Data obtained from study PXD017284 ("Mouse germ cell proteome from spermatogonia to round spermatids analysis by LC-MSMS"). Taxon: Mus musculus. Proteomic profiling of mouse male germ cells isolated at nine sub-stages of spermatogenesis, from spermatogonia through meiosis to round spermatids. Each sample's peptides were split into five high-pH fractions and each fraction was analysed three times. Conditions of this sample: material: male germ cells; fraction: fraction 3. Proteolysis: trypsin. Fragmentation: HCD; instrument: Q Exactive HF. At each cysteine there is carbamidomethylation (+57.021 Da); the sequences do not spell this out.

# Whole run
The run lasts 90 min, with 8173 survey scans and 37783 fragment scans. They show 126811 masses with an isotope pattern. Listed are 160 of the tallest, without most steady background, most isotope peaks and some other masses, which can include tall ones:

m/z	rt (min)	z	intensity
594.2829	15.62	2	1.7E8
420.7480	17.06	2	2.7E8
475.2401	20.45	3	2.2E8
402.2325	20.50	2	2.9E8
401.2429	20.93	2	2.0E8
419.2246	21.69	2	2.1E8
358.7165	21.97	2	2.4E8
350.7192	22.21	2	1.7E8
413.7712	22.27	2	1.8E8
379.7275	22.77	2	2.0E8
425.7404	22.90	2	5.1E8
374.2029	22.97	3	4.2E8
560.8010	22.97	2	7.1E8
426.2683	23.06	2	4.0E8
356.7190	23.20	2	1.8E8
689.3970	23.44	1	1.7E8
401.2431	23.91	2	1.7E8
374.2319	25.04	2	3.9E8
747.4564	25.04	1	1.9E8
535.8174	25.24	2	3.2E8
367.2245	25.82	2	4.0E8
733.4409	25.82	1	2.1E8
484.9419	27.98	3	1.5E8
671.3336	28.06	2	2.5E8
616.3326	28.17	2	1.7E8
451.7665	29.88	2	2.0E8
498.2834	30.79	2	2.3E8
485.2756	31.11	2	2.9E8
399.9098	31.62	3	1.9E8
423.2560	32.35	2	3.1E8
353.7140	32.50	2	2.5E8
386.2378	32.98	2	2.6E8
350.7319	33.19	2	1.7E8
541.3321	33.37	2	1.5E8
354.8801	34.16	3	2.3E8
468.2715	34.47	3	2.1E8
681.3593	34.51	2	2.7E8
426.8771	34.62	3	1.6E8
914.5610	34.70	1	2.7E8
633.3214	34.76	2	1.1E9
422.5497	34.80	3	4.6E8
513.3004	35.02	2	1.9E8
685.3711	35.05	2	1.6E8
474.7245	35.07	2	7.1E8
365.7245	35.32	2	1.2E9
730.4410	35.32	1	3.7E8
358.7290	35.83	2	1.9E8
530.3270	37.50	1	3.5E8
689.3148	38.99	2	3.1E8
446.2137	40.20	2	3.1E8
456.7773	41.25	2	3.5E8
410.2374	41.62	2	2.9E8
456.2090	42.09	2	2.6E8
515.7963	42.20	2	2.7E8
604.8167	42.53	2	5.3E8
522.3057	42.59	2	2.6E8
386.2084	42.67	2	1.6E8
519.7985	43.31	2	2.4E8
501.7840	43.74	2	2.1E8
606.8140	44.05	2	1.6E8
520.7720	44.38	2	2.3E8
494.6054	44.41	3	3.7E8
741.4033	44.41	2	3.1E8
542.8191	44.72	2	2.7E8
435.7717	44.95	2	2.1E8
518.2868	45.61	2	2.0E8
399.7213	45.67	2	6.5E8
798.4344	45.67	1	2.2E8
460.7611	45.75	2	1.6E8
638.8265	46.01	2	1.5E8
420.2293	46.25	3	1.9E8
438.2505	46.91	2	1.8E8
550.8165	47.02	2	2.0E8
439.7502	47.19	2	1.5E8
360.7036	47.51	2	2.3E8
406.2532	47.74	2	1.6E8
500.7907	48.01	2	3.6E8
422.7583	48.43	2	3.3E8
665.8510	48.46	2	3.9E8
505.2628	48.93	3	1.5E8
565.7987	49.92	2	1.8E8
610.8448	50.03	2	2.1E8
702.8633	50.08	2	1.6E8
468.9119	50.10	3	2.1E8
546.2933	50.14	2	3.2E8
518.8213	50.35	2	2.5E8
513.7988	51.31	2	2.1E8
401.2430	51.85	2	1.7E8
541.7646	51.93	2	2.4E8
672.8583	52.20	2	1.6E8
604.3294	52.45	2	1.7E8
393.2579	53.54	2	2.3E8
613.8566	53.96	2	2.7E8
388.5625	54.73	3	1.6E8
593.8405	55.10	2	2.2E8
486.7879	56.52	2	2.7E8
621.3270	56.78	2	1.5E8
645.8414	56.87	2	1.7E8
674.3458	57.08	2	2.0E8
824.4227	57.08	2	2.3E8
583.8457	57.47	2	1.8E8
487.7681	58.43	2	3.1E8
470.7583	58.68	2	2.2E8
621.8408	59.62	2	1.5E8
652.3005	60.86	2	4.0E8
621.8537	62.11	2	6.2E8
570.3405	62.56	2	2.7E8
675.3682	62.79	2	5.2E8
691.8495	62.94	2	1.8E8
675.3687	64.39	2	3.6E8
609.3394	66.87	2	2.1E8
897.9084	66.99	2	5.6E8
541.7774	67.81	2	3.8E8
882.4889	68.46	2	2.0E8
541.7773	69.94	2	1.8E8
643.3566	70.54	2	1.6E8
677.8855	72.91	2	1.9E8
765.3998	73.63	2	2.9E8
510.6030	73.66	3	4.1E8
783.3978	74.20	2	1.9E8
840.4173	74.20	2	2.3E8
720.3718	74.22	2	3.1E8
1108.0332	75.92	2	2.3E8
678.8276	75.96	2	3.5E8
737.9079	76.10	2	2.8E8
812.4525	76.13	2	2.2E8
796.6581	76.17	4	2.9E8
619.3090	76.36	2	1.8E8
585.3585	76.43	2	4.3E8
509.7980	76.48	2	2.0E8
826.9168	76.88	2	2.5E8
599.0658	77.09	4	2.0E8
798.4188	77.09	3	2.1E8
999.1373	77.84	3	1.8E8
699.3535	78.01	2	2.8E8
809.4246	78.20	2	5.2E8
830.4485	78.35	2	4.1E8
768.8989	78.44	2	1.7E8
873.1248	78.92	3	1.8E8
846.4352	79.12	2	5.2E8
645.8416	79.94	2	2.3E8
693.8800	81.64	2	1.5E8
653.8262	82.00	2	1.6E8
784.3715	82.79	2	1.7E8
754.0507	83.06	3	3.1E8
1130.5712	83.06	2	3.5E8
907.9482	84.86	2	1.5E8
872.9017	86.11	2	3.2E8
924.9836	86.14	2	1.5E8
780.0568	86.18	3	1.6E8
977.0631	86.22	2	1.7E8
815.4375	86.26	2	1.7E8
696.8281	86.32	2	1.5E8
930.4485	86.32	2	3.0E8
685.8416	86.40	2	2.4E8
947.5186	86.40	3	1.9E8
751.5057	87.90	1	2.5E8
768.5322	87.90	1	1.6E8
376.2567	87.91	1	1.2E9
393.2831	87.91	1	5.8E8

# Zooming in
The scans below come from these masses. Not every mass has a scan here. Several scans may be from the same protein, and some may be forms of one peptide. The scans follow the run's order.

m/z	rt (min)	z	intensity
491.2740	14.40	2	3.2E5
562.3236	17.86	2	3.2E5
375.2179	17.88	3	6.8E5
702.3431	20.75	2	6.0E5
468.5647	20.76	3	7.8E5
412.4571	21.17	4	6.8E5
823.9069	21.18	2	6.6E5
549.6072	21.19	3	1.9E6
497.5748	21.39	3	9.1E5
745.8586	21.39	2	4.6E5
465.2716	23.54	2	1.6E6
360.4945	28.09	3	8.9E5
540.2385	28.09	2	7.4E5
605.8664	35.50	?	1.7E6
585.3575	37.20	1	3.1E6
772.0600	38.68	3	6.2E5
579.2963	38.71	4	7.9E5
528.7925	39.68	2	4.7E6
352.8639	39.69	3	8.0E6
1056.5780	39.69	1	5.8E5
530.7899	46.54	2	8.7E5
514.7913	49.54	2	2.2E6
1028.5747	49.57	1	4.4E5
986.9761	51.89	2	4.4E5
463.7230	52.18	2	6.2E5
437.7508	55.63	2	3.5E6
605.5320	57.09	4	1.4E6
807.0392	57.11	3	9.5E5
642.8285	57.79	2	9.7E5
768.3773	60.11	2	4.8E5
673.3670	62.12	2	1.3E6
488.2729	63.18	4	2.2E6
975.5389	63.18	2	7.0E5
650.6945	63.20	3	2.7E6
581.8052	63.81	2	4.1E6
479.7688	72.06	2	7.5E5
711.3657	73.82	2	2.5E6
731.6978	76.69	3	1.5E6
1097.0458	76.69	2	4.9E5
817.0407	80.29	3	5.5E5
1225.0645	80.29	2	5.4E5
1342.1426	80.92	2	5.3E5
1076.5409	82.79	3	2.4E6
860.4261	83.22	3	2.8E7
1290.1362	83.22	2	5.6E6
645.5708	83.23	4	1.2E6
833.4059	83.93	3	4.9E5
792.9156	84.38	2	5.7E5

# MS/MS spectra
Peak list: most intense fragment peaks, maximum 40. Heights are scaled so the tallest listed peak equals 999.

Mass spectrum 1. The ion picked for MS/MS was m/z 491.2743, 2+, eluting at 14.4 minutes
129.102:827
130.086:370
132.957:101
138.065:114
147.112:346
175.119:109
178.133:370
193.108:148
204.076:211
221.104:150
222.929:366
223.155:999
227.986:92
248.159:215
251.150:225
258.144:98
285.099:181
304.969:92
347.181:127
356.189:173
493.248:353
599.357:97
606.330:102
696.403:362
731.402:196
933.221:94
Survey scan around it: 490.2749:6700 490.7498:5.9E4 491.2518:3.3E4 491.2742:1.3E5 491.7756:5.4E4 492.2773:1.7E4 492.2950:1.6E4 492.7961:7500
Suggested sequence: HINQLQTK (0.99)
Ions assigned: 129.10 [y1-H2O], 130.09 [y1-NH3], 147.11 [y1], 223.16 [a2], 248.16 [y2], 251.15 [b2], 347.18 [b3-H2O], 356.19 [internal INQ], 493.25 [b4], 599.36 [y5-H2O], 606.33 [b5], 731.40 [y6]

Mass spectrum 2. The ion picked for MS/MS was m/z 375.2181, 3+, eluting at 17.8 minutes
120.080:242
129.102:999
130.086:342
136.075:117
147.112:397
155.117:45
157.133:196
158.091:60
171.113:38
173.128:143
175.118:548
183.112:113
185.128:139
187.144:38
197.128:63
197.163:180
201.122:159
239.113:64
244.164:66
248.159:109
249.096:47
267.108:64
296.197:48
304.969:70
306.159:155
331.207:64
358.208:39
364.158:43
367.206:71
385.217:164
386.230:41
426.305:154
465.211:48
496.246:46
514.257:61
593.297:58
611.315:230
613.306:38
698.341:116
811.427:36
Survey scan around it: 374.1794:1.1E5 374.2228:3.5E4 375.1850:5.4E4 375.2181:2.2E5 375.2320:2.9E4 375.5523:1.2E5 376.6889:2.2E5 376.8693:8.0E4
Suggested sequence: KLALSPEHTK (0.99)
Ions assigned: 129.10 [y1-H2O], 130.09 [y1-NH3], 147.11 [y1], 248.16 [y2], 296.20 [b3-NH3], 306.16 [y5^2], 364.16 [internal PEH], 367.21 [y3-H2O], 385.22 [y3], 426.31 [b4], 496.25 [y4-H2O], 514.26 [y4], 593.30 [y5-H2O], 611.32 [y5], 698.34 [y6], 811.43 [y7]

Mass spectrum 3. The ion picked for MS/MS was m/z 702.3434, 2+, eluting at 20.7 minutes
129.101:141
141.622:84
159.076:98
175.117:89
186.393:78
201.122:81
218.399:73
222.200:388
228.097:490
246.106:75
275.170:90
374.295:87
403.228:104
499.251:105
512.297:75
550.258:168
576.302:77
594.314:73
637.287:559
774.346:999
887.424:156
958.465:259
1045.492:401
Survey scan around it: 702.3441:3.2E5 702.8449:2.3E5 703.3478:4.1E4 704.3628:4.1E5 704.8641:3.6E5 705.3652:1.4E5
Suggested sequence: GTSLSAIHSSGSSGR (0.99)
Ions assigned: 159.08 [b2], 175.12 [y1], 201.12 [internal SL], 228.10 [b3-H2O], 246.11 [b3], 499.25 [b6-H2O], 550.26 [y6], 637.29 [y7], 774.35 [y8], 887.42 [y9], 958.47 [y10], 1045.49 [y11]

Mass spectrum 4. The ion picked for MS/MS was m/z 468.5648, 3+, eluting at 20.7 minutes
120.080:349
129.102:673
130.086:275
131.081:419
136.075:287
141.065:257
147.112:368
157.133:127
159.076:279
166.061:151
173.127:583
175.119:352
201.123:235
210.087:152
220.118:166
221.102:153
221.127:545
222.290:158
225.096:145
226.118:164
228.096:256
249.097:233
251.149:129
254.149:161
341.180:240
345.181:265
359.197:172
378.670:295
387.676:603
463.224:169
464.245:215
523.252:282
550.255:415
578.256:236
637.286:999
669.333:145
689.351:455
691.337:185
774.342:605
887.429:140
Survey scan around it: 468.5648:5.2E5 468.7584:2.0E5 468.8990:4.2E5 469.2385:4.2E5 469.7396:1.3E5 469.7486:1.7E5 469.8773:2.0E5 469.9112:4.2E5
Same neutral mass as scan 3, at another charge and at about the same time. The peaks in common include scan 3's b2, y1, y6, y7, y8 and y9.
Suggested sequence: GTSLSAIHSSGSSGR (0.99)
Ions assigned: 131.08 [a2], 141.07 [b2-H2O], 159.08 [b2], 173.13 [internal SL-CO], 175.12 [y1], 201.12 [internal SL], 225.10 [internal HS], 228.10 [b3-H2O], 251.15 [internal IH], 341.18 [b4-H2O], 378.67 [y8-H2O^2], 387.68 [y8^2], 463.22 [y5], 523.25 [y11^2], 550.26 [y6], 637.29 [y7], 774.34 [y8], 887.43 [y9]

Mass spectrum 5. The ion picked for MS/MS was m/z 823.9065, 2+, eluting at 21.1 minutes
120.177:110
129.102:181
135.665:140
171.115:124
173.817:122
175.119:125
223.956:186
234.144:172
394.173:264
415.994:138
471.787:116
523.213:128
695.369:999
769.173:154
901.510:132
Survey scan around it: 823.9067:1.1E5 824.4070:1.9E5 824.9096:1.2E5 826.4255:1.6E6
Suggested sequence: KGGGLHSSSLTVECSK (0.60); alternatively none of these (0.40)
Ions assigned: 129.10 [y1-H2O], 234.14 [y2], 394.17 [y3], 523.21 [y4]

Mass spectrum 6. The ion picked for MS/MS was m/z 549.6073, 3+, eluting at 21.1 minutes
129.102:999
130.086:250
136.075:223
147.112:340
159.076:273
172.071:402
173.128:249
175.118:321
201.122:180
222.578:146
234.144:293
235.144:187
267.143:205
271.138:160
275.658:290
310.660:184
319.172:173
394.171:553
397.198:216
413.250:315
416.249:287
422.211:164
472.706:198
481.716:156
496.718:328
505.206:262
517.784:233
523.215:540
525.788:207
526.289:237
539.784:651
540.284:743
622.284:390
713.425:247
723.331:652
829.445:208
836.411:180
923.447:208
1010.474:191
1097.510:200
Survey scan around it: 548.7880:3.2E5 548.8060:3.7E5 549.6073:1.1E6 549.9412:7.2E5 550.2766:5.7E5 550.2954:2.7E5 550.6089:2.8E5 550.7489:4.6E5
Suggested sequence: KGGGLHSSSLTVECSK (0.99)
Ions assigned: 129.10 [y1-H2O], 130.09 [y1-NH3], 147.11 [y1], 172.07 [internal GGG], 173.13 [internal SL-CO], 201.12 [internal SL], 234.14 [y2], 267.14 [b6-NH3^2], 275.66 [b6^2], 310.66 [b7-NH3^2], 319.17 [b7^2], 394.17 [y3], 397.20 [b9-H2O^2], 413.25 [b5], 505.21 [y4-H2O], 523.22 [y4], 622.28 [y5], 723.33 [y6], 836.41 [y7], 923.45 [y8], 1010.47 [y9], 1097.51 [y10]

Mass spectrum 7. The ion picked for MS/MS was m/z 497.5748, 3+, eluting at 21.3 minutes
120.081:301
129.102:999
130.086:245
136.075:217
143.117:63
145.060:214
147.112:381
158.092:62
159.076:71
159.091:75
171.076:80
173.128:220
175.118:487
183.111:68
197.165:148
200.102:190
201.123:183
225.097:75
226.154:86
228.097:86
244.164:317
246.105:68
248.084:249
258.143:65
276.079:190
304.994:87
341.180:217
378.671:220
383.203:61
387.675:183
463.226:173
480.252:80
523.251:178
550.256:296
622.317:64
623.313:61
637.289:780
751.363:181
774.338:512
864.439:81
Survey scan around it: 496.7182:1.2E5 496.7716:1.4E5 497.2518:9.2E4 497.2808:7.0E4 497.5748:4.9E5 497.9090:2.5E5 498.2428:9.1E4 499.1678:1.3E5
Relative to scan 4, the neutral mass is about 87.03 Da heavier. The peaks in common include that scan's y1, y5, y6, y7, y8, y8^2 and y11^2. Moved by the same mass: that scan's b2 to 246.11 (b3 here).
Suggested sequence: SGTSLSAIHSSGSSGR (0.99)
Ions assigned: 145.06 [b2], 158.09 [y1-NH3], 175.12 [y1], 228.10 [b3-H2O], 246.11 [b3], 378.67 [y8-H2O^2], 387.68 [y8^2], 463.23 [y5], 523.25 [y11^2], 550.26 [y6], 623.31 [y13^2], 637.29 [y7], 774.34 [y8]

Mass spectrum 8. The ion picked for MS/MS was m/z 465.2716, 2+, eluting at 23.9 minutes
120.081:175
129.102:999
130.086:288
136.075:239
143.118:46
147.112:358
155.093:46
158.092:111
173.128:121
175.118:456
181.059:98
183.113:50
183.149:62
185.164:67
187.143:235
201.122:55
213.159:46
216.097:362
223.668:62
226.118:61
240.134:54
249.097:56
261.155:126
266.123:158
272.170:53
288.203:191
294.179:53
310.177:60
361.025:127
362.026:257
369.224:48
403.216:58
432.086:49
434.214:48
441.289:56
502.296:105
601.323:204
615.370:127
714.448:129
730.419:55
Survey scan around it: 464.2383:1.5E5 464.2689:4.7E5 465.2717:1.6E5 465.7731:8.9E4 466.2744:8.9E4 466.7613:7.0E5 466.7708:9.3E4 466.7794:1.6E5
Suggested sequence: SQVLLQNK (0.99)
Ions assigned: 129.10 [y1-H2O], 130.09 [y1-NH3], 147.11 [y1], 216.10 [b2], 261.16 [y2], 502.30 [y4], 714.45 [y6]

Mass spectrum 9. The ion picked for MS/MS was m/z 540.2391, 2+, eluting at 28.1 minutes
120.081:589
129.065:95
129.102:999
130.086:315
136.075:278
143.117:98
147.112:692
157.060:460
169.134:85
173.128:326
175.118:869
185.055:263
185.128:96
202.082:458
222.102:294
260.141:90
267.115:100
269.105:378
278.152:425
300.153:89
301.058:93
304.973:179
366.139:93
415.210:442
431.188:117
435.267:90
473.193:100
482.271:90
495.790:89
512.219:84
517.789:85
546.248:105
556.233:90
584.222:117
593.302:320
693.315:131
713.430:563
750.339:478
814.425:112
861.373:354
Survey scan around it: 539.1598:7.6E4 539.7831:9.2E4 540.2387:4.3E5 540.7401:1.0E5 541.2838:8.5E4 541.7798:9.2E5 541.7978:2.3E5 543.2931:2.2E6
Suggested sequence: SNQGFMHMK (0.99)
Ions assigned: 120.08 [immonium F], 129.10 [y1-H2O], 130.09 [y1-NH3], 147.11 [y1], 185.06 [b2-NH3], 202.08 [b2], 260.14 [y2-H2O], 269.11 [internal MH], 278.15 [y2], 415.21 [y3], 431.19 [y7-NH3^2], 473.19 [internal GFMH], 546.25 [y4], 693.32 [y5], 750.34 [y6], 861.37 [y7-NH3]

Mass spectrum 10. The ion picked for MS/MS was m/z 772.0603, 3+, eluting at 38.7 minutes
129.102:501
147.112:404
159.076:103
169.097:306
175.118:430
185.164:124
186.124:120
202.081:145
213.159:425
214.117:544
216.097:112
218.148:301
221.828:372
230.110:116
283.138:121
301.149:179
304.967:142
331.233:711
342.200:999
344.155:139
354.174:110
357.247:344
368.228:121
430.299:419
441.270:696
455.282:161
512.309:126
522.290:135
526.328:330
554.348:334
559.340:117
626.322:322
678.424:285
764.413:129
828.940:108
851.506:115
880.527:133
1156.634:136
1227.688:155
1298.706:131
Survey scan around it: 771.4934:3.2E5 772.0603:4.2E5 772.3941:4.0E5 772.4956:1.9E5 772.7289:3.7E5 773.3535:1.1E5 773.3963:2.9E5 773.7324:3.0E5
Suggested sequence: VNSAANTETQAASAFHTQKPLK (0.90)
Ions assigned: 129.10 [y1-H2O], 147.11 [y1], 186.12 [a2], 214.12 [b2], 230.11 [internal SAA], 283.14 [b3-H2O], 301.15 [b3], 344.16 [internal NSAA], 354.17 [b4-H2O], 357.25 [y3], 764.41 [y14^2], 828.94 [y15^2], 851.51 [y7], 1156.63 [y10], 1227.69 [y11], 1298.71 [y12]

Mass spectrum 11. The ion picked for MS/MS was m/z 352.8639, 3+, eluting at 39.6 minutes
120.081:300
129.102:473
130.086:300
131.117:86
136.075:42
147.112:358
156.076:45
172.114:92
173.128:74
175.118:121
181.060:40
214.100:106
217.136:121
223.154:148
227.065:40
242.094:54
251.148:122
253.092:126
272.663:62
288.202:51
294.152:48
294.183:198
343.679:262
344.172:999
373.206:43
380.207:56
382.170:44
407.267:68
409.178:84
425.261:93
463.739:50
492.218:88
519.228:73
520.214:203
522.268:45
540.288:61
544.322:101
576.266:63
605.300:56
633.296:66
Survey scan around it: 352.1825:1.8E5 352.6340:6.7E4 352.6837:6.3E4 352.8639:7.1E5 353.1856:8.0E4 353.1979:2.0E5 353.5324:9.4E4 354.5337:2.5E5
Suggested sequence: LQDGVHIFK (0.98)
Ions assigned: 120.08 [immonium F], 129.10 [y1-H2O], 130.09 [y1-NH3], 147.11 [y1], 272.66 [y4^2], 294.18 [y2], 373.21 [b7-H2O^2], 407.27 [y3], 463.74 [y8-NH3^2], 544.32 [y4], 633.30 [b6-NH3]

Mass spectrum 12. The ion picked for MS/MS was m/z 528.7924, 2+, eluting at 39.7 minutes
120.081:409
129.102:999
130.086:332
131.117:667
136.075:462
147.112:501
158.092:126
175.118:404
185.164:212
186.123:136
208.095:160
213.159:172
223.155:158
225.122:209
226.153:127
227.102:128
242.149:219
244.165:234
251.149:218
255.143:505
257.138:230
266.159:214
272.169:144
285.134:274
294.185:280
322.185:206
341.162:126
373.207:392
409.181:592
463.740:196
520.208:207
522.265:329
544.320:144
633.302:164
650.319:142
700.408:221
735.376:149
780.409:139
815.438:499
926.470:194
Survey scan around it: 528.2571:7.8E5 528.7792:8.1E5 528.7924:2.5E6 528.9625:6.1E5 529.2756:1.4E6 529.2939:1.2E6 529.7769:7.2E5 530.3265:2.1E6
The same neutral mass as scan 11, in a different charge state and at about the same time. Recurring here: scan 11's y1, y2 and y4.
Suggested sequence: LQDGVHIFK (0.99)
Ions assigned: 120.08 [immonium F], 129.10 [y1-H2O], 130.09 [y1-NH3], 147.11 [y1], 225.12 [b2-NH3], 242.15 [b2], 294.19 [y2], 373.21 [b7-H2O^2], 409.18 [internal DGVH], 463.74 [y8-NH3^2], 544.32 [y4], 633.30 [b6-NH3], 650.32 [b6], 700.41 [y6], 815.44 [y7], 926.47 [y8-NH3]

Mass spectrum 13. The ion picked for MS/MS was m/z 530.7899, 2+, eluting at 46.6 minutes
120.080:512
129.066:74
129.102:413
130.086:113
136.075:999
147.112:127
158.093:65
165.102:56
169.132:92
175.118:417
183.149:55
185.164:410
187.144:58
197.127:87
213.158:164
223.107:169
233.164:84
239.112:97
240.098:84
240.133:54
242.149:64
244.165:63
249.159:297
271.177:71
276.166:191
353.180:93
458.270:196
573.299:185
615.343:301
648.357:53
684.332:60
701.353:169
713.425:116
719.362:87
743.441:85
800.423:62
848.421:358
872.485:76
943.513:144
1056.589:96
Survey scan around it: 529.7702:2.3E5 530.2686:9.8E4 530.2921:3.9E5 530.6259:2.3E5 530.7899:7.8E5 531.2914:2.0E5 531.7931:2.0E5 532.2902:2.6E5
Suggested sequence: LVFQDSPVR (0.99)
Ions assigned: 120.08 [immonium F], 158.09 [y1-NH3], 175.12 [y1], 185.16 [a2], 213.16 [b2], 458.27 [y4], 573.30 [y5], 684.33 [y6-NH3], 701.35 [y6], 848.42 [y7]

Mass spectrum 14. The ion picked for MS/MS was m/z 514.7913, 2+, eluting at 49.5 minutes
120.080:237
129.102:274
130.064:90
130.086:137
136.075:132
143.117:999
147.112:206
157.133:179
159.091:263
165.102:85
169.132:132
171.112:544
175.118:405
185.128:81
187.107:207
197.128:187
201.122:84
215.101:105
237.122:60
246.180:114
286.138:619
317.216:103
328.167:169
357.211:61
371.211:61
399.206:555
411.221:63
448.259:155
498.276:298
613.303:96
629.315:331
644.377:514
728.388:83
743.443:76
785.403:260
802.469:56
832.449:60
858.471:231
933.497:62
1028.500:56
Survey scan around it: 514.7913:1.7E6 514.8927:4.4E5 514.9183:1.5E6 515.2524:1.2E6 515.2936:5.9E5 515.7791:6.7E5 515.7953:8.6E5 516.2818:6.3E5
Suggested sequence: AVDVPVMAVK (0.99)
Ions assigned: 129.10 [y1-H2O], 130.09 [y1-NH3], 143.12 [a2], 147.11 [y1], 169.13 [internal VP-CO], 171.11 [b2], 187.11 [internal VD-CO], 197.13 [internal VP], 215.10 [internal VD], 246.18 [y2], 286.14 [b3], 317.22 [y3], 328.17 [internal PVM], 399.21 [internal PVMA], 411.22 [internal VDVP], 448.26 [y4], 498.28 [internal PVMAV], 644.38 [y6], 743.44 [y7], 858.47 [y8]

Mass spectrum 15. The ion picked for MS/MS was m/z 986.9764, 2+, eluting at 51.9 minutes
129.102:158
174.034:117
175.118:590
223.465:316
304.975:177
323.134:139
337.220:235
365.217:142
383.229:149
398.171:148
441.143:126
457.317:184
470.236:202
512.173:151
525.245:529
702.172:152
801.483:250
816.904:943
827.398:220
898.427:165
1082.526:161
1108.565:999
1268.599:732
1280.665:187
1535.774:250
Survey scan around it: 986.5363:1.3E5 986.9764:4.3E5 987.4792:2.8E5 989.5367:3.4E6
Suggested sequence: [Gln->pyro-Glu]-QQTPPGLCPLAGNSVHADK (0.90)
Ions assigned: 129.10 [y1-H2O], 323.13 [b3-H2O], 365.22 [internal PPGL], 470.24 [y4], 525.25 [internal PPGLC], 816.90 [y16^2], 827.40 [y8], 898.43 [y9], 1108.57 [y11], 1268.60 [y12], 1535.77 [y15]

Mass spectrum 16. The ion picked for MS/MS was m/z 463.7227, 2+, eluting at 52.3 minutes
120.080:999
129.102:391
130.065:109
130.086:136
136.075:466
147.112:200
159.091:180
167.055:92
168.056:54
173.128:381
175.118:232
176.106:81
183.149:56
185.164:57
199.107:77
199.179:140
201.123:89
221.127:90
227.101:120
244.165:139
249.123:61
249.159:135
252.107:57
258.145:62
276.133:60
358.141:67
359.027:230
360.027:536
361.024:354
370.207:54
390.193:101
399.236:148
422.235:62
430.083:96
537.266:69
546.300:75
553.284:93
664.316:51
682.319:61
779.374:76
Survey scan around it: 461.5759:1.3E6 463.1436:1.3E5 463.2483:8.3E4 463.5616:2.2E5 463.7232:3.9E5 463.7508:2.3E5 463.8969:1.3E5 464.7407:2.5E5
Suggested sequence: FPEMFQK (0.99)
Ions assigned: 120.08 [immonium F], 129.10 [y1-H2O], 130.09 [y1-NH3], 147.11 [y1], 258.15 [y2-NH3], 358.14 [internal PEM], 390.19 [y6^2], 422.24 [y3], 553.28 [y4], 664.32 [y5-H2O], 682.32 [y5], 779.37 [y6]

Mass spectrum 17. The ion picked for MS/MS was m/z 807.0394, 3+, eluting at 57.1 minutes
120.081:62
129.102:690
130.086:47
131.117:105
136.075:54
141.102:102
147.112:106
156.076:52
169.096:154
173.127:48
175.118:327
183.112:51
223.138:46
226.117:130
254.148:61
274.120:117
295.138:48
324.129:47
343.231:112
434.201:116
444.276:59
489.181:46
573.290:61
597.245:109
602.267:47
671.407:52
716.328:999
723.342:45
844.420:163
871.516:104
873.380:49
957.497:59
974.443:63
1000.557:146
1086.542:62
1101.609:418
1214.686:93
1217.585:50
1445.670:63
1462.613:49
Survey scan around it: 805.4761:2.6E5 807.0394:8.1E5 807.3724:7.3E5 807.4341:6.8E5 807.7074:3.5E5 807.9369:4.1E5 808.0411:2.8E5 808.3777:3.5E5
Suggested sequence: ICAN[Deamidated]HYITPMMELKPNAGSDR (0.95)
Ions assigned: 136.08 [immonium Y], 175.12 [y1], 274.12 [b2], 324.13 [internal AN[Deamidated]H], 434.20 [y4], 489.18 [internal PMME], 597.25 [b5], 602.27 [internal PMMEL], 716.33 [y7], 723.34 [y13^2], 844.42 [y8], 873.38 [b7], 957.50 [y9], 974.44 [b8], 1086.54 [y10], 1217.59 [y11], 1445.67 [y13], 1462.61 [b12]

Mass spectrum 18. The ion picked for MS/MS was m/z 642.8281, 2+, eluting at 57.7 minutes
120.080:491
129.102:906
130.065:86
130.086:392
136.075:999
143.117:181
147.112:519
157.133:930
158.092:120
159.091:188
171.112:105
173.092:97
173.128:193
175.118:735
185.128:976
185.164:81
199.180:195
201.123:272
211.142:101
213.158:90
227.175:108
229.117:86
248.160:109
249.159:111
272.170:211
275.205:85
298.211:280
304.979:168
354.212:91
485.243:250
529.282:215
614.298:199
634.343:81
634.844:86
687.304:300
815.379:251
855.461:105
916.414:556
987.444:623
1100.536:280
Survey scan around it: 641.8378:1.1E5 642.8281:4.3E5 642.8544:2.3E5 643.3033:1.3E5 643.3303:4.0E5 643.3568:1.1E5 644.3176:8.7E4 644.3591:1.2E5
Suggested sequence: ALLATQSDYFR (0.99)
Ions assigned: 120.08 [immonium F], 136.08 [immonium Y], 157.13 [a2], 158.09 [y1-NH3], 173.09 [internal AT], 175.12 [y1], 185.13 [b2], 199.18 [internal LL-CO], 227.18 [internal LL], 298.21 [b3], 485.24 [y3], 687.30 [y5], 815.38 [y6], 916.41 [y7], 987.44 [y8], 1100.54 [y9]

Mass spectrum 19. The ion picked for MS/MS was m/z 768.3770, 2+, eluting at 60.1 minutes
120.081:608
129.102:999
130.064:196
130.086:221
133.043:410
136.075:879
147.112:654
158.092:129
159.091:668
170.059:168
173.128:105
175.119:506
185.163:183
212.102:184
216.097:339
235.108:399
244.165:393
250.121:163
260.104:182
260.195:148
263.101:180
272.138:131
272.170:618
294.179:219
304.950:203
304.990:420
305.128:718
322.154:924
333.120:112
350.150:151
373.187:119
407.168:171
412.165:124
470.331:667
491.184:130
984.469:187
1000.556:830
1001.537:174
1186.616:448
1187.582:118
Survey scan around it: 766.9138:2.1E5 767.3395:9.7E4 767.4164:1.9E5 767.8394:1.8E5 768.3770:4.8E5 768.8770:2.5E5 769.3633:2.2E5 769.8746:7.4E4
Suggested sequence: WYGEPACTTPILK (0.99)
Ions assigned: 129.10 [y1-H2O], 130.09 [y1-NH3], 133.04 [immonium C(cam)], 136.08 [immonium Y], 147.11 [y1], 159.09 [immonium W], 260.20 [y2], 322.15 [a2], 333.12 [internal ACT], 350.15 [b2], 407.17 [b3], 470.33 [y4], 1000.56 [y9], 1186.62 [y11]

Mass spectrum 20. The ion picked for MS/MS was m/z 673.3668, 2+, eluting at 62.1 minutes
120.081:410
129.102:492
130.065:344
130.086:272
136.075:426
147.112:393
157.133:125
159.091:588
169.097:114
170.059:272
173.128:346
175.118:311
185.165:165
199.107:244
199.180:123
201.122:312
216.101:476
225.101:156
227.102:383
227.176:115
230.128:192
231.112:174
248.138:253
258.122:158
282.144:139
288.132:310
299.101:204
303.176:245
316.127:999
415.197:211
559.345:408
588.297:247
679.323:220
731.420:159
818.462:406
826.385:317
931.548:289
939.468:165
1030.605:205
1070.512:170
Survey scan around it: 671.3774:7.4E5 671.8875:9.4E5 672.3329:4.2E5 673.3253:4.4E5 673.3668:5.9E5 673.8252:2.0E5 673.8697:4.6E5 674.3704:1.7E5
Suggested sequence: WEVLSATPTTIK (0.99)
Ions assigned: 129.10 [y1-H2O], 130.09 [y1-NH3], 147.11 [y1], 159.09 [immonium W], 288.13 [a2], 316.13 [b2], 415.20 [b3], 559.35 [y5], 731.42 [y7], 818.46 [y8], 931.55 [y9], 1030.61 [y10]

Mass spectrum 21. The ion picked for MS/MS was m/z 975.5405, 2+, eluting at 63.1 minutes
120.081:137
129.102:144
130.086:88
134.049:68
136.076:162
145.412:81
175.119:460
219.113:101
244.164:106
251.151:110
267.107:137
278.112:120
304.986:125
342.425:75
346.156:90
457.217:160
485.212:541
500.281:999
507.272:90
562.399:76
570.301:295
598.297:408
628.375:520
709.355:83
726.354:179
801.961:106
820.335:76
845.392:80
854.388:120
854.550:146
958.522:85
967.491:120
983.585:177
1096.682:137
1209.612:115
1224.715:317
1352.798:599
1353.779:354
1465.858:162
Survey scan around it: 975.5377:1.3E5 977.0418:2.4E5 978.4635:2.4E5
Suggested sequence: AFEHLQQLELIKPVER (0.99)
Ions assigned: 120.08 [immonium F], 175.12 [y1], 219.11 [b2], 251.15 [internal HL], 267.11 [internal EH], 457.22 [a4], 485.21 [b4], 500.28 [y4], 570.30 [a5], 598.30 [b5], 628.38 [y5], 726.35 [b6], 801.96 [y13^2], 854.55 [y7], 967.49 [b8], 983.59 [y8], 1096.68 [y9], 1209.61 [b10], 1224.72 [y10], 1352.80 [y11], 1465.86 [y12]

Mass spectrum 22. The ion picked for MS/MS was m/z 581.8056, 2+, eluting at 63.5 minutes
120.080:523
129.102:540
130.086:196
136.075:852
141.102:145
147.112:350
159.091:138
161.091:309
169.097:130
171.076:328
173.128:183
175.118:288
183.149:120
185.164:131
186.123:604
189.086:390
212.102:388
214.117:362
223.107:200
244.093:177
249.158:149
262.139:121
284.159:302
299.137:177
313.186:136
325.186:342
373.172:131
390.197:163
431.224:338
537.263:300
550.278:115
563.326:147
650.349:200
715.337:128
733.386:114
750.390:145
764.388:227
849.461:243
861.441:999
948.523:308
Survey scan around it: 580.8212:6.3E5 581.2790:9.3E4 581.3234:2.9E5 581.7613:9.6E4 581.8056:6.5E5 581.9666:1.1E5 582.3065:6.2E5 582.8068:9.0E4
Suggested sequence: TSLPNLFQDK (0.99)
Ions assigned: 120.08 [immonium F], 129.10 [y1-H2O], 130.09 [y1-NH3], 147.11 [y1], 161.09 [a2], 171.08 [b2-H2O], 189.09 [b2], 212.10 [internal PN], 244.09 [internal QD], 262.14 [y2], 284.16 [b3-H2O], 325.19 [internal LPN], 373.17 [y3-NH3], 390.20 [y3], 431.22 [y7^2], 537.26 [y4], 650.35 [y5], 715.34 [internal PNLFQD], 764.39 [y6], 861.44 [y7]

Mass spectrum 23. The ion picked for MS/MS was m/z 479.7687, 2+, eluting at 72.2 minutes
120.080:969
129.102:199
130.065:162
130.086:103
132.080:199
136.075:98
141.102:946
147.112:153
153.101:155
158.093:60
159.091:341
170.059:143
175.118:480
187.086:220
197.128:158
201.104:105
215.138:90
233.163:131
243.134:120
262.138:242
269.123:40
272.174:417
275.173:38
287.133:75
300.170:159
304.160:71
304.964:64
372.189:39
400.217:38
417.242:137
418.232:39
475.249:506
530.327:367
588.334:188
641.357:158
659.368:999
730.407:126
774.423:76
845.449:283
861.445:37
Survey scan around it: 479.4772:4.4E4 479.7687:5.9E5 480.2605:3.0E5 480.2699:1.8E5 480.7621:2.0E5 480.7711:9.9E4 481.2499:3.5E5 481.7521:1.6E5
Suggested sequence: LWELLER (0.99)
Ions assigned: 158.09 [y1-NH3], 159.09 [immonium W], 175.12 [y1], 215.14 [internal EL-CO], 243.13 [internal EL], 272.17 [a2], 287.13 [y2-NH3], 300.17 [b2], 304.16 [y2], 400.22 [y3-NH3], 417.24 [y3], 530.33 [y4], 641.36 [y5-H2O], 659.37 [y5], 845.45 [y6]

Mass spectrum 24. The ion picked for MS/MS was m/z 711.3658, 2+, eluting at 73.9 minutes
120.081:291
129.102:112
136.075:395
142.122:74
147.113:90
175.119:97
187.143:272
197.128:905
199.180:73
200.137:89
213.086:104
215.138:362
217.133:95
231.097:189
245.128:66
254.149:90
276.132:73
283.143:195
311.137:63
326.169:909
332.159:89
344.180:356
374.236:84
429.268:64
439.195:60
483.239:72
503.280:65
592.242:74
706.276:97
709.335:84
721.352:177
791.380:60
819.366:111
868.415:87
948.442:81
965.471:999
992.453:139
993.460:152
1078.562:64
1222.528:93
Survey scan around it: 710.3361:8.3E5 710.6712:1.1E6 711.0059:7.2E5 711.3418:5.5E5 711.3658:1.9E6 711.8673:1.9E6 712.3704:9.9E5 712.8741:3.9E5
Suggested sequence: ITEIPFSMENLK (0.99)
Ions assigned: 120.08 [immonium F], 129.10 [y1-H2O], 147.11 [y1], 187.14 [a2], 197.13 [b2-H2O], 213.09 [internal TE-H2O], 215.14 [b2], 217.13 [internal PF-CO], 231.10 [internal TE], 245.13 [internal PF], 326.17 [b3-H2O], 332.16 [internal PFS], 344.18 [b3], 374.24 [y3], 483.24 [y8^2], 503.28 [y4], 592.24 [internal PFSME], 721.35 [y6], 868.42 [y7], 948.44 [y8-NH3], 965.47 [y8], 1078.56 [y9]

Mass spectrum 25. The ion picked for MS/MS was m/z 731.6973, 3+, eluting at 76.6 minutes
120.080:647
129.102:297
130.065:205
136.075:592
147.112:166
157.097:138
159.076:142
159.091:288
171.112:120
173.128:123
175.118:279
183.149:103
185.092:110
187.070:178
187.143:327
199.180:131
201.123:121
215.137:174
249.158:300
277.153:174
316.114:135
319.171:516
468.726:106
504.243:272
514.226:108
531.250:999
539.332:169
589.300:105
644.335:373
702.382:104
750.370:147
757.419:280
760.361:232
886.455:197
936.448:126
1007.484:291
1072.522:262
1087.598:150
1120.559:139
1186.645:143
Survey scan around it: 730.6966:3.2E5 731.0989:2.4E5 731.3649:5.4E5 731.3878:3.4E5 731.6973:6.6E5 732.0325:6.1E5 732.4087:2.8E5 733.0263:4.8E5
Suggested sequence: LGHSHAFWALGEELLPDSGR as its M+1 isotope (0.99)
Ions assigned: 120.08 [immonium F], 159.08 [internal GE-CO], 159.09 [immonium W], 171.11 [b2], 175.12 [y1], 187.07 [internal GE], 316.11 [internal GEE], 319.17 [y3], 468.73 [b8^2], 504.24 [b9^2], 514.23 [y5-NH3], 531.25 [y5], 589.30 [b11^2], 644.34 [y6], 750.37 [b7], 757.42 [y7], 886.46 [y8], 936.45 [b8], 1007.48 [b9], 1072.52 [y10], 1120.56 [b10]

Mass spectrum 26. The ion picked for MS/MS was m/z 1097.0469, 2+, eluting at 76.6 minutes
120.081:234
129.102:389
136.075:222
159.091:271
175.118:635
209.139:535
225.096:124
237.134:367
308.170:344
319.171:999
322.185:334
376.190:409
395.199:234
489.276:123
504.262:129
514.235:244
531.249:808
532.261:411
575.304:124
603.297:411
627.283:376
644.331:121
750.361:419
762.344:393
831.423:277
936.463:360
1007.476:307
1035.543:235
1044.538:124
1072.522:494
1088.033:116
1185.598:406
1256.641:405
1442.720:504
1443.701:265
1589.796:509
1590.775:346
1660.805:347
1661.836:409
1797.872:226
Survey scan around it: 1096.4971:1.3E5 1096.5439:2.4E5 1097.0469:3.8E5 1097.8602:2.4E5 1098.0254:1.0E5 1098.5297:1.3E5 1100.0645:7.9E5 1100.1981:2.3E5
Suggested sequence: LGHSHAFWALGEELLPDSGR as its M+1 isotope (0.99)
Ions assigned: 120.08 [immonium F], 159.09 [immonium W], 175.12 [y1], 225.10 [internal HS], 308.17 [b3], 319.17 [y3], 395.20 [b4], 504.26 [a5], 531.25 [y5], 532.26 [b5], 575.30 [a6], 603.30 [b6], 644.33 [y6], 750.36 [b7], 831.42 [b15^2], 1007.48 [b9], 1072.52 [y10], 1088.03 [prec-NH3^2], 1185.60 [y11], 1256.64 [y12], 1442.72 [y13], 1589.80 [y14], 1660.81 [y15], 1661.84 [b15], 1797.87 [y16]

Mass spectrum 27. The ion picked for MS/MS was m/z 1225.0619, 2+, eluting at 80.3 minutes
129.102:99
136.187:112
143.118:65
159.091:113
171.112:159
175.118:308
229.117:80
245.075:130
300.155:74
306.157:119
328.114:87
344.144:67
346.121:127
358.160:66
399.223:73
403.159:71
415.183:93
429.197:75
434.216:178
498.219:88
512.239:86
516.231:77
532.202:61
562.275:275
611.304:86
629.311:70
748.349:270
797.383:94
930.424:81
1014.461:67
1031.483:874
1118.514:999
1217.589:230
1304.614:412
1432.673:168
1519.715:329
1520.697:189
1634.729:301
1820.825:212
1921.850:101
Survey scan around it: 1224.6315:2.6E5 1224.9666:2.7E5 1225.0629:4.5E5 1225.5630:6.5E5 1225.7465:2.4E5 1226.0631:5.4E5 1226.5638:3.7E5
Suggested sequence: VAIDETWDSQSVSPWWQQMR (0.99)
Ions assigned: 143.12 [a2], 159.09 [immonium W], 171.11 [b2], 175.12 [y1], 229.12 [internal ID], 245.08 [internal DE], 300.16 [internal AID], 306.16 [y2], 328.11 [internal DET-H2O], 346.12 [internal DET], 358.16 [internal IDE], 399.22 [b4], 403.16 [internal TWD], 429.20 [internal AIDE], 434.22 [y3], 532.20 [internal DETW], 562.28 [y4], 611.30 [b6-H2O], 629.31 [b6], 748.35 [y5], 797.38 [b7-H2O], 930.42 [b8], 1014.46 [y7-NH3], 1031.48 [y7], 1118.51 [y8], 1217.59 [y9], 1304.61 [y10], 1432.67 [y11], 1519.72 [y12], 1634.73 [y13], 1921.85 [y15]

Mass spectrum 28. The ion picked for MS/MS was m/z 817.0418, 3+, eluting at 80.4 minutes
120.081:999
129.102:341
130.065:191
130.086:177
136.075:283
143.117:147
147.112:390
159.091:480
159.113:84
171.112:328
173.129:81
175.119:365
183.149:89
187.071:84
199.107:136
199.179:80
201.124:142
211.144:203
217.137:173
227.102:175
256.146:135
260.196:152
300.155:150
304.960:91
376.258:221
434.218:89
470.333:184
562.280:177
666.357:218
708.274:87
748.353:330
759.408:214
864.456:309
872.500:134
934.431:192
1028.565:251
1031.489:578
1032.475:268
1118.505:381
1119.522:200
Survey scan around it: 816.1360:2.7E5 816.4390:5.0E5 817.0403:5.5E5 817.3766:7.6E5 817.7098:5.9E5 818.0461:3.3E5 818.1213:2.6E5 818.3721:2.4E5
The same neutral mass as scan 27, at another charge and at about the same time. Recurring here: scan 27's b2, y1, y3, y4, y5, y7 and y8.
Suggested sequence: VAIDETWDSQSVSPWWQQMR (0.90)
Ions assigned: 143.12 [a2], 159.09 [immonium W], 171.11 [b2], 175.12 [y1], 300.16 [internal AID], 434.22 [y3], 562.28 [y4], 748.35 [y5], 934.43 [y6], 1031.49 [y7], 1118.51 [y8]

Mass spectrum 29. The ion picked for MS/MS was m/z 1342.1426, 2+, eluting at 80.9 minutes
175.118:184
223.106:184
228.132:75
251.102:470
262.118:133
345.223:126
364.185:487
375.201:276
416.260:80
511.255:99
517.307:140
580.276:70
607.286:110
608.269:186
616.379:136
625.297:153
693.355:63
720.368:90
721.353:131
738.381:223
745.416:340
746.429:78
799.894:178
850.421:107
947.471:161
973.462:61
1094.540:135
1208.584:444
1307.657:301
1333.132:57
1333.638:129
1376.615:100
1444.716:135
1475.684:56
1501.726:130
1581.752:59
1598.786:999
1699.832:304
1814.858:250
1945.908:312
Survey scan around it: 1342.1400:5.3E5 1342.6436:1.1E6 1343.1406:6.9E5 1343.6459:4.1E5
Suggested sequence: SYLFNIMDTPGHVNFSDEVTAGLR (0.99)
Ions assigned: 175.12 [y1], 223.11 [a2], 228.13 [internal NI], 251.10 [b2], 262.12 [internal FN], 345.22 [y3], 364.19 [b3], 375.20 [internal LFN], 416.26 [y4], 511.26 [b4], 517.31 [y5], 607.29 [b5-H2O], 608.27 [b5-NH3], 616.38 [y6], 625.30 [b5], 720.37 [b6-H2O], 721.35 [b6-NH3], 738.38 [b6], 745.42 [y7], 799.89 [y15^2], 850.42 [y16^2], 947.47 [y9], 973.46 [y18^2], 1094.54 [y10], 1208.58 [y11], 1307.66 [y12], 1333.13 [prec-H2O^2], 1333.64 [prec-NH3^2], 1376.62 [b12], 1444.72 [y13], 1475.68 [b13], 1501.73 [y14], 1581.75 [y15-NH3], 1598.79 [y15], 1699.83 [y16], 1814.86 [y17], 1945.91 [y18]

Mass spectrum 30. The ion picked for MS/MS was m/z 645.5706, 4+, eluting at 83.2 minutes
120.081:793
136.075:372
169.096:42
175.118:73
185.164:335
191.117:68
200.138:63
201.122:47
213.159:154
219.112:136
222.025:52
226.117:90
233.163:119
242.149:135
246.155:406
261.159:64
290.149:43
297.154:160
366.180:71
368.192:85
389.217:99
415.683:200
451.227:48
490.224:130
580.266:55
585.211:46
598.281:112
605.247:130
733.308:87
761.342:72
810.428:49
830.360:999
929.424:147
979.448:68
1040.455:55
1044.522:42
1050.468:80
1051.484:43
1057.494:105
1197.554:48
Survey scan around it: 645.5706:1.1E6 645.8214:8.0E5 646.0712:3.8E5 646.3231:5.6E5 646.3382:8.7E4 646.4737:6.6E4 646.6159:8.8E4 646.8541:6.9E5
Suggested sequence: VLPAQATEYAFAFIQVPQDEDAR (0.99)
Ions assigned: 120.08 [immonium F], 136.08 [immonium Y], 169.10 [internal PA], 175.12 [y1], 185.16 [a2], 191.12 [internal AF-CO], 213.16 [b2], 219.11 [internal AF], 226.12 [internal PQ], 233.16 [internal FI-CO], 242.15 [internal IQ], 246.16 [y2], 261.16 [internal FI], 290.15 [internal AFA], 297.15 [internal PAQ], 366.18 [internal FAF], 368.19 [internal PAQA], 389.22 [internal FIQ], 415.68 [y7^2], 490.22 [y4], 585.21 [internal PQDED], 598.28 [internal PAQATE], 605.25 [y5], 733.31 [y6], 810.43 [b8], 830.36 [y7], 929.42 [y8], 1040.46 [y9-NH3], 1044.52 [b10], 1057.49 [y9]

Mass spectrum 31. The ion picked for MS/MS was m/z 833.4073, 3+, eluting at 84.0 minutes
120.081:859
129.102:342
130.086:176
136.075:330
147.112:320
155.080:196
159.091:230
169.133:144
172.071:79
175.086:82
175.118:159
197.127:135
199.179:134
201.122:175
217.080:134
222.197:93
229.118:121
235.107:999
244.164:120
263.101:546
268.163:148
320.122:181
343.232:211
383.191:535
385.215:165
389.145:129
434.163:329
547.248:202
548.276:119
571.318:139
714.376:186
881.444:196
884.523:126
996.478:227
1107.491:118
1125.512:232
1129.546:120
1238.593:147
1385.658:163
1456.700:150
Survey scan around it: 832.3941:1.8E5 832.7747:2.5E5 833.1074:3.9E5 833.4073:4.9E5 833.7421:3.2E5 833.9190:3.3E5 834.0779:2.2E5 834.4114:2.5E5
Suggested sequence: DFGNIPGIDLAFIEN[Deamidated]GYIYHTK (0.99)
Ions assigned: 120.08 [immonium F], 129.10 [y1-H2O], 130.09 [y1-NH3], 136.08 [immonium Y], 147.11 [y1], 155.08 [internal PG], 172.07 [internal GN], 201.12 [internal ID-CO], 229.12 [internal ID], 235.11 [a2], 263.10 [b2], 268.16 [internal IPG], 320.12 [b3], 383.19 [internal PGID], 385.22 [y3], 434.16 [b4], 547.25 [b5], 548.28 [y4], 881.44 [y7], 996.48 [y8], 1107.49 [y9-H2O], 1125.51 [y9], 1238.59 [y10], 1385.66 [y11], 1456.70 [y12]

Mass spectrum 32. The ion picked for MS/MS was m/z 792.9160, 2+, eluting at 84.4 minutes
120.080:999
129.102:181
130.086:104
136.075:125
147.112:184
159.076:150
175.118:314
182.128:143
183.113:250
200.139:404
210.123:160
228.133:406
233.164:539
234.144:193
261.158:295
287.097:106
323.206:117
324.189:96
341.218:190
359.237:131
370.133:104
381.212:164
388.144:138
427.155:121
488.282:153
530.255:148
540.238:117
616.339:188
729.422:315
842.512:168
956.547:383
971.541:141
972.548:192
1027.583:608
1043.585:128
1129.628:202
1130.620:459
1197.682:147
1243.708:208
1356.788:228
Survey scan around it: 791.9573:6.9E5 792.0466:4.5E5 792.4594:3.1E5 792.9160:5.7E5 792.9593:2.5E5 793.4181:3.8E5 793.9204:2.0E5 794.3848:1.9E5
Suggested sequence: TGGGDGLANLLQELAR (0.99)
Ions assigned: 159.08 [b2], 175.12 [y1], 287.10 [internal GGGD], 341.22 [internal NLL], 359.24 [y3], 370.13 [b5-H2O], 388.14 [b5], 427.16 [b6-H2O], 488.28 [y4], 540.24 [b7-H2O], 616.34 [y5], 729.42 [y6], 842.51 [y7], 956.55 [y8], 1027.58 [y9], 1197.68 [y11]

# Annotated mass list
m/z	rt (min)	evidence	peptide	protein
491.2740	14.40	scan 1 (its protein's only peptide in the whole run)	HINQLQTK	Sass6 (rests on one peptide)
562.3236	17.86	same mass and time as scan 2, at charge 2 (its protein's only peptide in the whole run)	KLALSPEHTK	Ncf2 (rests on one peptide)
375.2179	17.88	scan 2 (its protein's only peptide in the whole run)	KLALSPEHTK	Ncf2 (rests on one peptide)
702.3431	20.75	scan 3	GTSLSAIHSSGSSGR	Tp53bp1
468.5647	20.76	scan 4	GTSLSAIHSSGSSGR	Tp53bp1
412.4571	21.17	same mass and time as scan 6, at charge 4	KGGGLHSSSLTVECSK	Tp53bp1
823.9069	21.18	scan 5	KGGGLHSSSLTVECSK (uncertain)	Tp53bp1, if the peptide is right
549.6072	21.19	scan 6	KGGGLHSSSLTVECSK	Tp53bp1
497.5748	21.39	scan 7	SGTSLSAIHSSGSSGR	Tp53bp1
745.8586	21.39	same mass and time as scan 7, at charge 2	SGTSLSAIHSSGSSGR	Tp53bp1
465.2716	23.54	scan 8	SQVLLQNK	Pms1
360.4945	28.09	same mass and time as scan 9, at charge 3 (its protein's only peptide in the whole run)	SNQGFMHMK	Shb (rests on one peptide)
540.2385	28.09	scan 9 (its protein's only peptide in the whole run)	SNQGFMHMK	Shb (rests on one peptide)
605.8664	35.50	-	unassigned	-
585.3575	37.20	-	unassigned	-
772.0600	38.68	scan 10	VNSAANTETQAASAFHTQKPLK	Rb1
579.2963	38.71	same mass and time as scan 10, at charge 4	VNSAANTETQAASAFHTQKPLK	Rb1
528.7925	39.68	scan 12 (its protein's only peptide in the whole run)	LQDGVHIFK	Utp11 (rests on one peptide)
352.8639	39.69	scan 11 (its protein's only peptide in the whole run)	LQDGVHIFK	Utp11 (rests on one peptide)
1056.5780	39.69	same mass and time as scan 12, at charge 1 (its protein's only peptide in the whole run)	LQDGVHIFK	Utp11 (rests on one peptide)
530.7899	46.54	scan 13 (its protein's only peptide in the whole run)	LVFQDSPVR	Tmem183 (rests on one peptide)
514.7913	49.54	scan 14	AVDVPVMAVK	Pms1
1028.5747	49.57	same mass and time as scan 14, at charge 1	AVDVPVMAVK	Pms1
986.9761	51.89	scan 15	[Gln->pyro-Glu]-QQTPPGLCPLAGNSVHADK	Rexo2
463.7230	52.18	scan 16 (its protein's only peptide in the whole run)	FPEMFQK	Sall1 (rests on one peptide)
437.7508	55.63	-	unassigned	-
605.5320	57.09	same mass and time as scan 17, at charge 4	ICAN[Deamidated]HYITPMMELKPNAGSDR	Ranbp1
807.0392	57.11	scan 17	ICAN[Deamidated]HYITPMMELKPNAGSDR	Ranbp1
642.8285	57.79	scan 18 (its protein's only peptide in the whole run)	ALLATQSDYFR	Klhl15 (rests on one peptide)
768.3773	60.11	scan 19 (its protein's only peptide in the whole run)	WYGEPACTTPILK	Ranbp17 (rests on one peptide)
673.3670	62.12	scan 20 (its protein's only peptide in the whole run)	WEVLSATPTTIK	Sp3 (rests on one peptide)
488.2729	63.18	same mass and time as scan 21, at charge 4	AFEHLQQLELIKPVER	Orc4
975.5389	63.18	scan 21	AFEHLQQLELIKPVER	Orc4
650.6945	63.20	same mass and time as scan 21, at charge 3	AFEHLQQLELIKPVER	Orc4
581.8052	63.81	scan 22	TSLPNLFQDK	Usp48
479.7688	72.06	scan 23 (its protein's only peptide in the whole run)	LWELLER	Abcb10 (rests on one peptide)
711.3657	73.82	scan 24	ITEIPFSMENLK	Pms1
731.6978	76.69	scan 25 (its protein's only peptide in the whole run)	LGHSHAFWALGEELLPDSGR as its M+1 isotope	Irf3 (rests on one peptide)
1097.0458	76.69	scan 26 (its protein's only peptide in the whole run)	LGHSHAFWALGEELLPDSGR as its M+1 isotope	Irf3 (rests on one peptide)
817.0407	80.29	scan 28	VAIDETWDSQSVSPWWQQMR	Rab3gap2
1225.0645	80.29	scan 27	VAIDETWDSQSVSPWWQQMR	Rab3gap2
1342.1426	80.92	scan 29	SYLFNIMDTPGHVNFSDEVTAGLR	Eftud2
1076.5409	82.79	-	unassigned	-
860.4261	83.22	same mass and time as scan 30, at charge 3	VLPAQATEYAFAFIQVPQDEDAR	Snd1
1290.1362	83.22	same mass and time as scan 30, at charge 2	VLPAQATEYAFAFIQVPQDEDAR	Snd1
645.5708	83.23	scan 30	VLPAQATEYAFAFIQVPQDEDAR	Snd1
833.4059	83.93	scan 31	DFGNIPGIDLAFIEN[Deamidated]GYIYHTK	Ermp1
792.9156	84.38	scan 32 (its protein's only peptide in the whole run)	TGGGDGLANLLQELAR	Ap5b1 (rests on one peptide)

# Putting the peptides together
- Scans 3, 4, 6 and 7: 3 peptides of TP53-binding protein 1 (Tp53bp1, P70399). These scans cover residues 476-491 and 1314-1329 of its 1969 residues. Scan 5 may belong here too.
- Scans 8, 14 and 24: 3 peptides of PMS1 homolog 1, mismatch repair system component (Pms1, Q8K119). These scans cover residues 63-72, 315-322 and 681-692 of its 917 residues.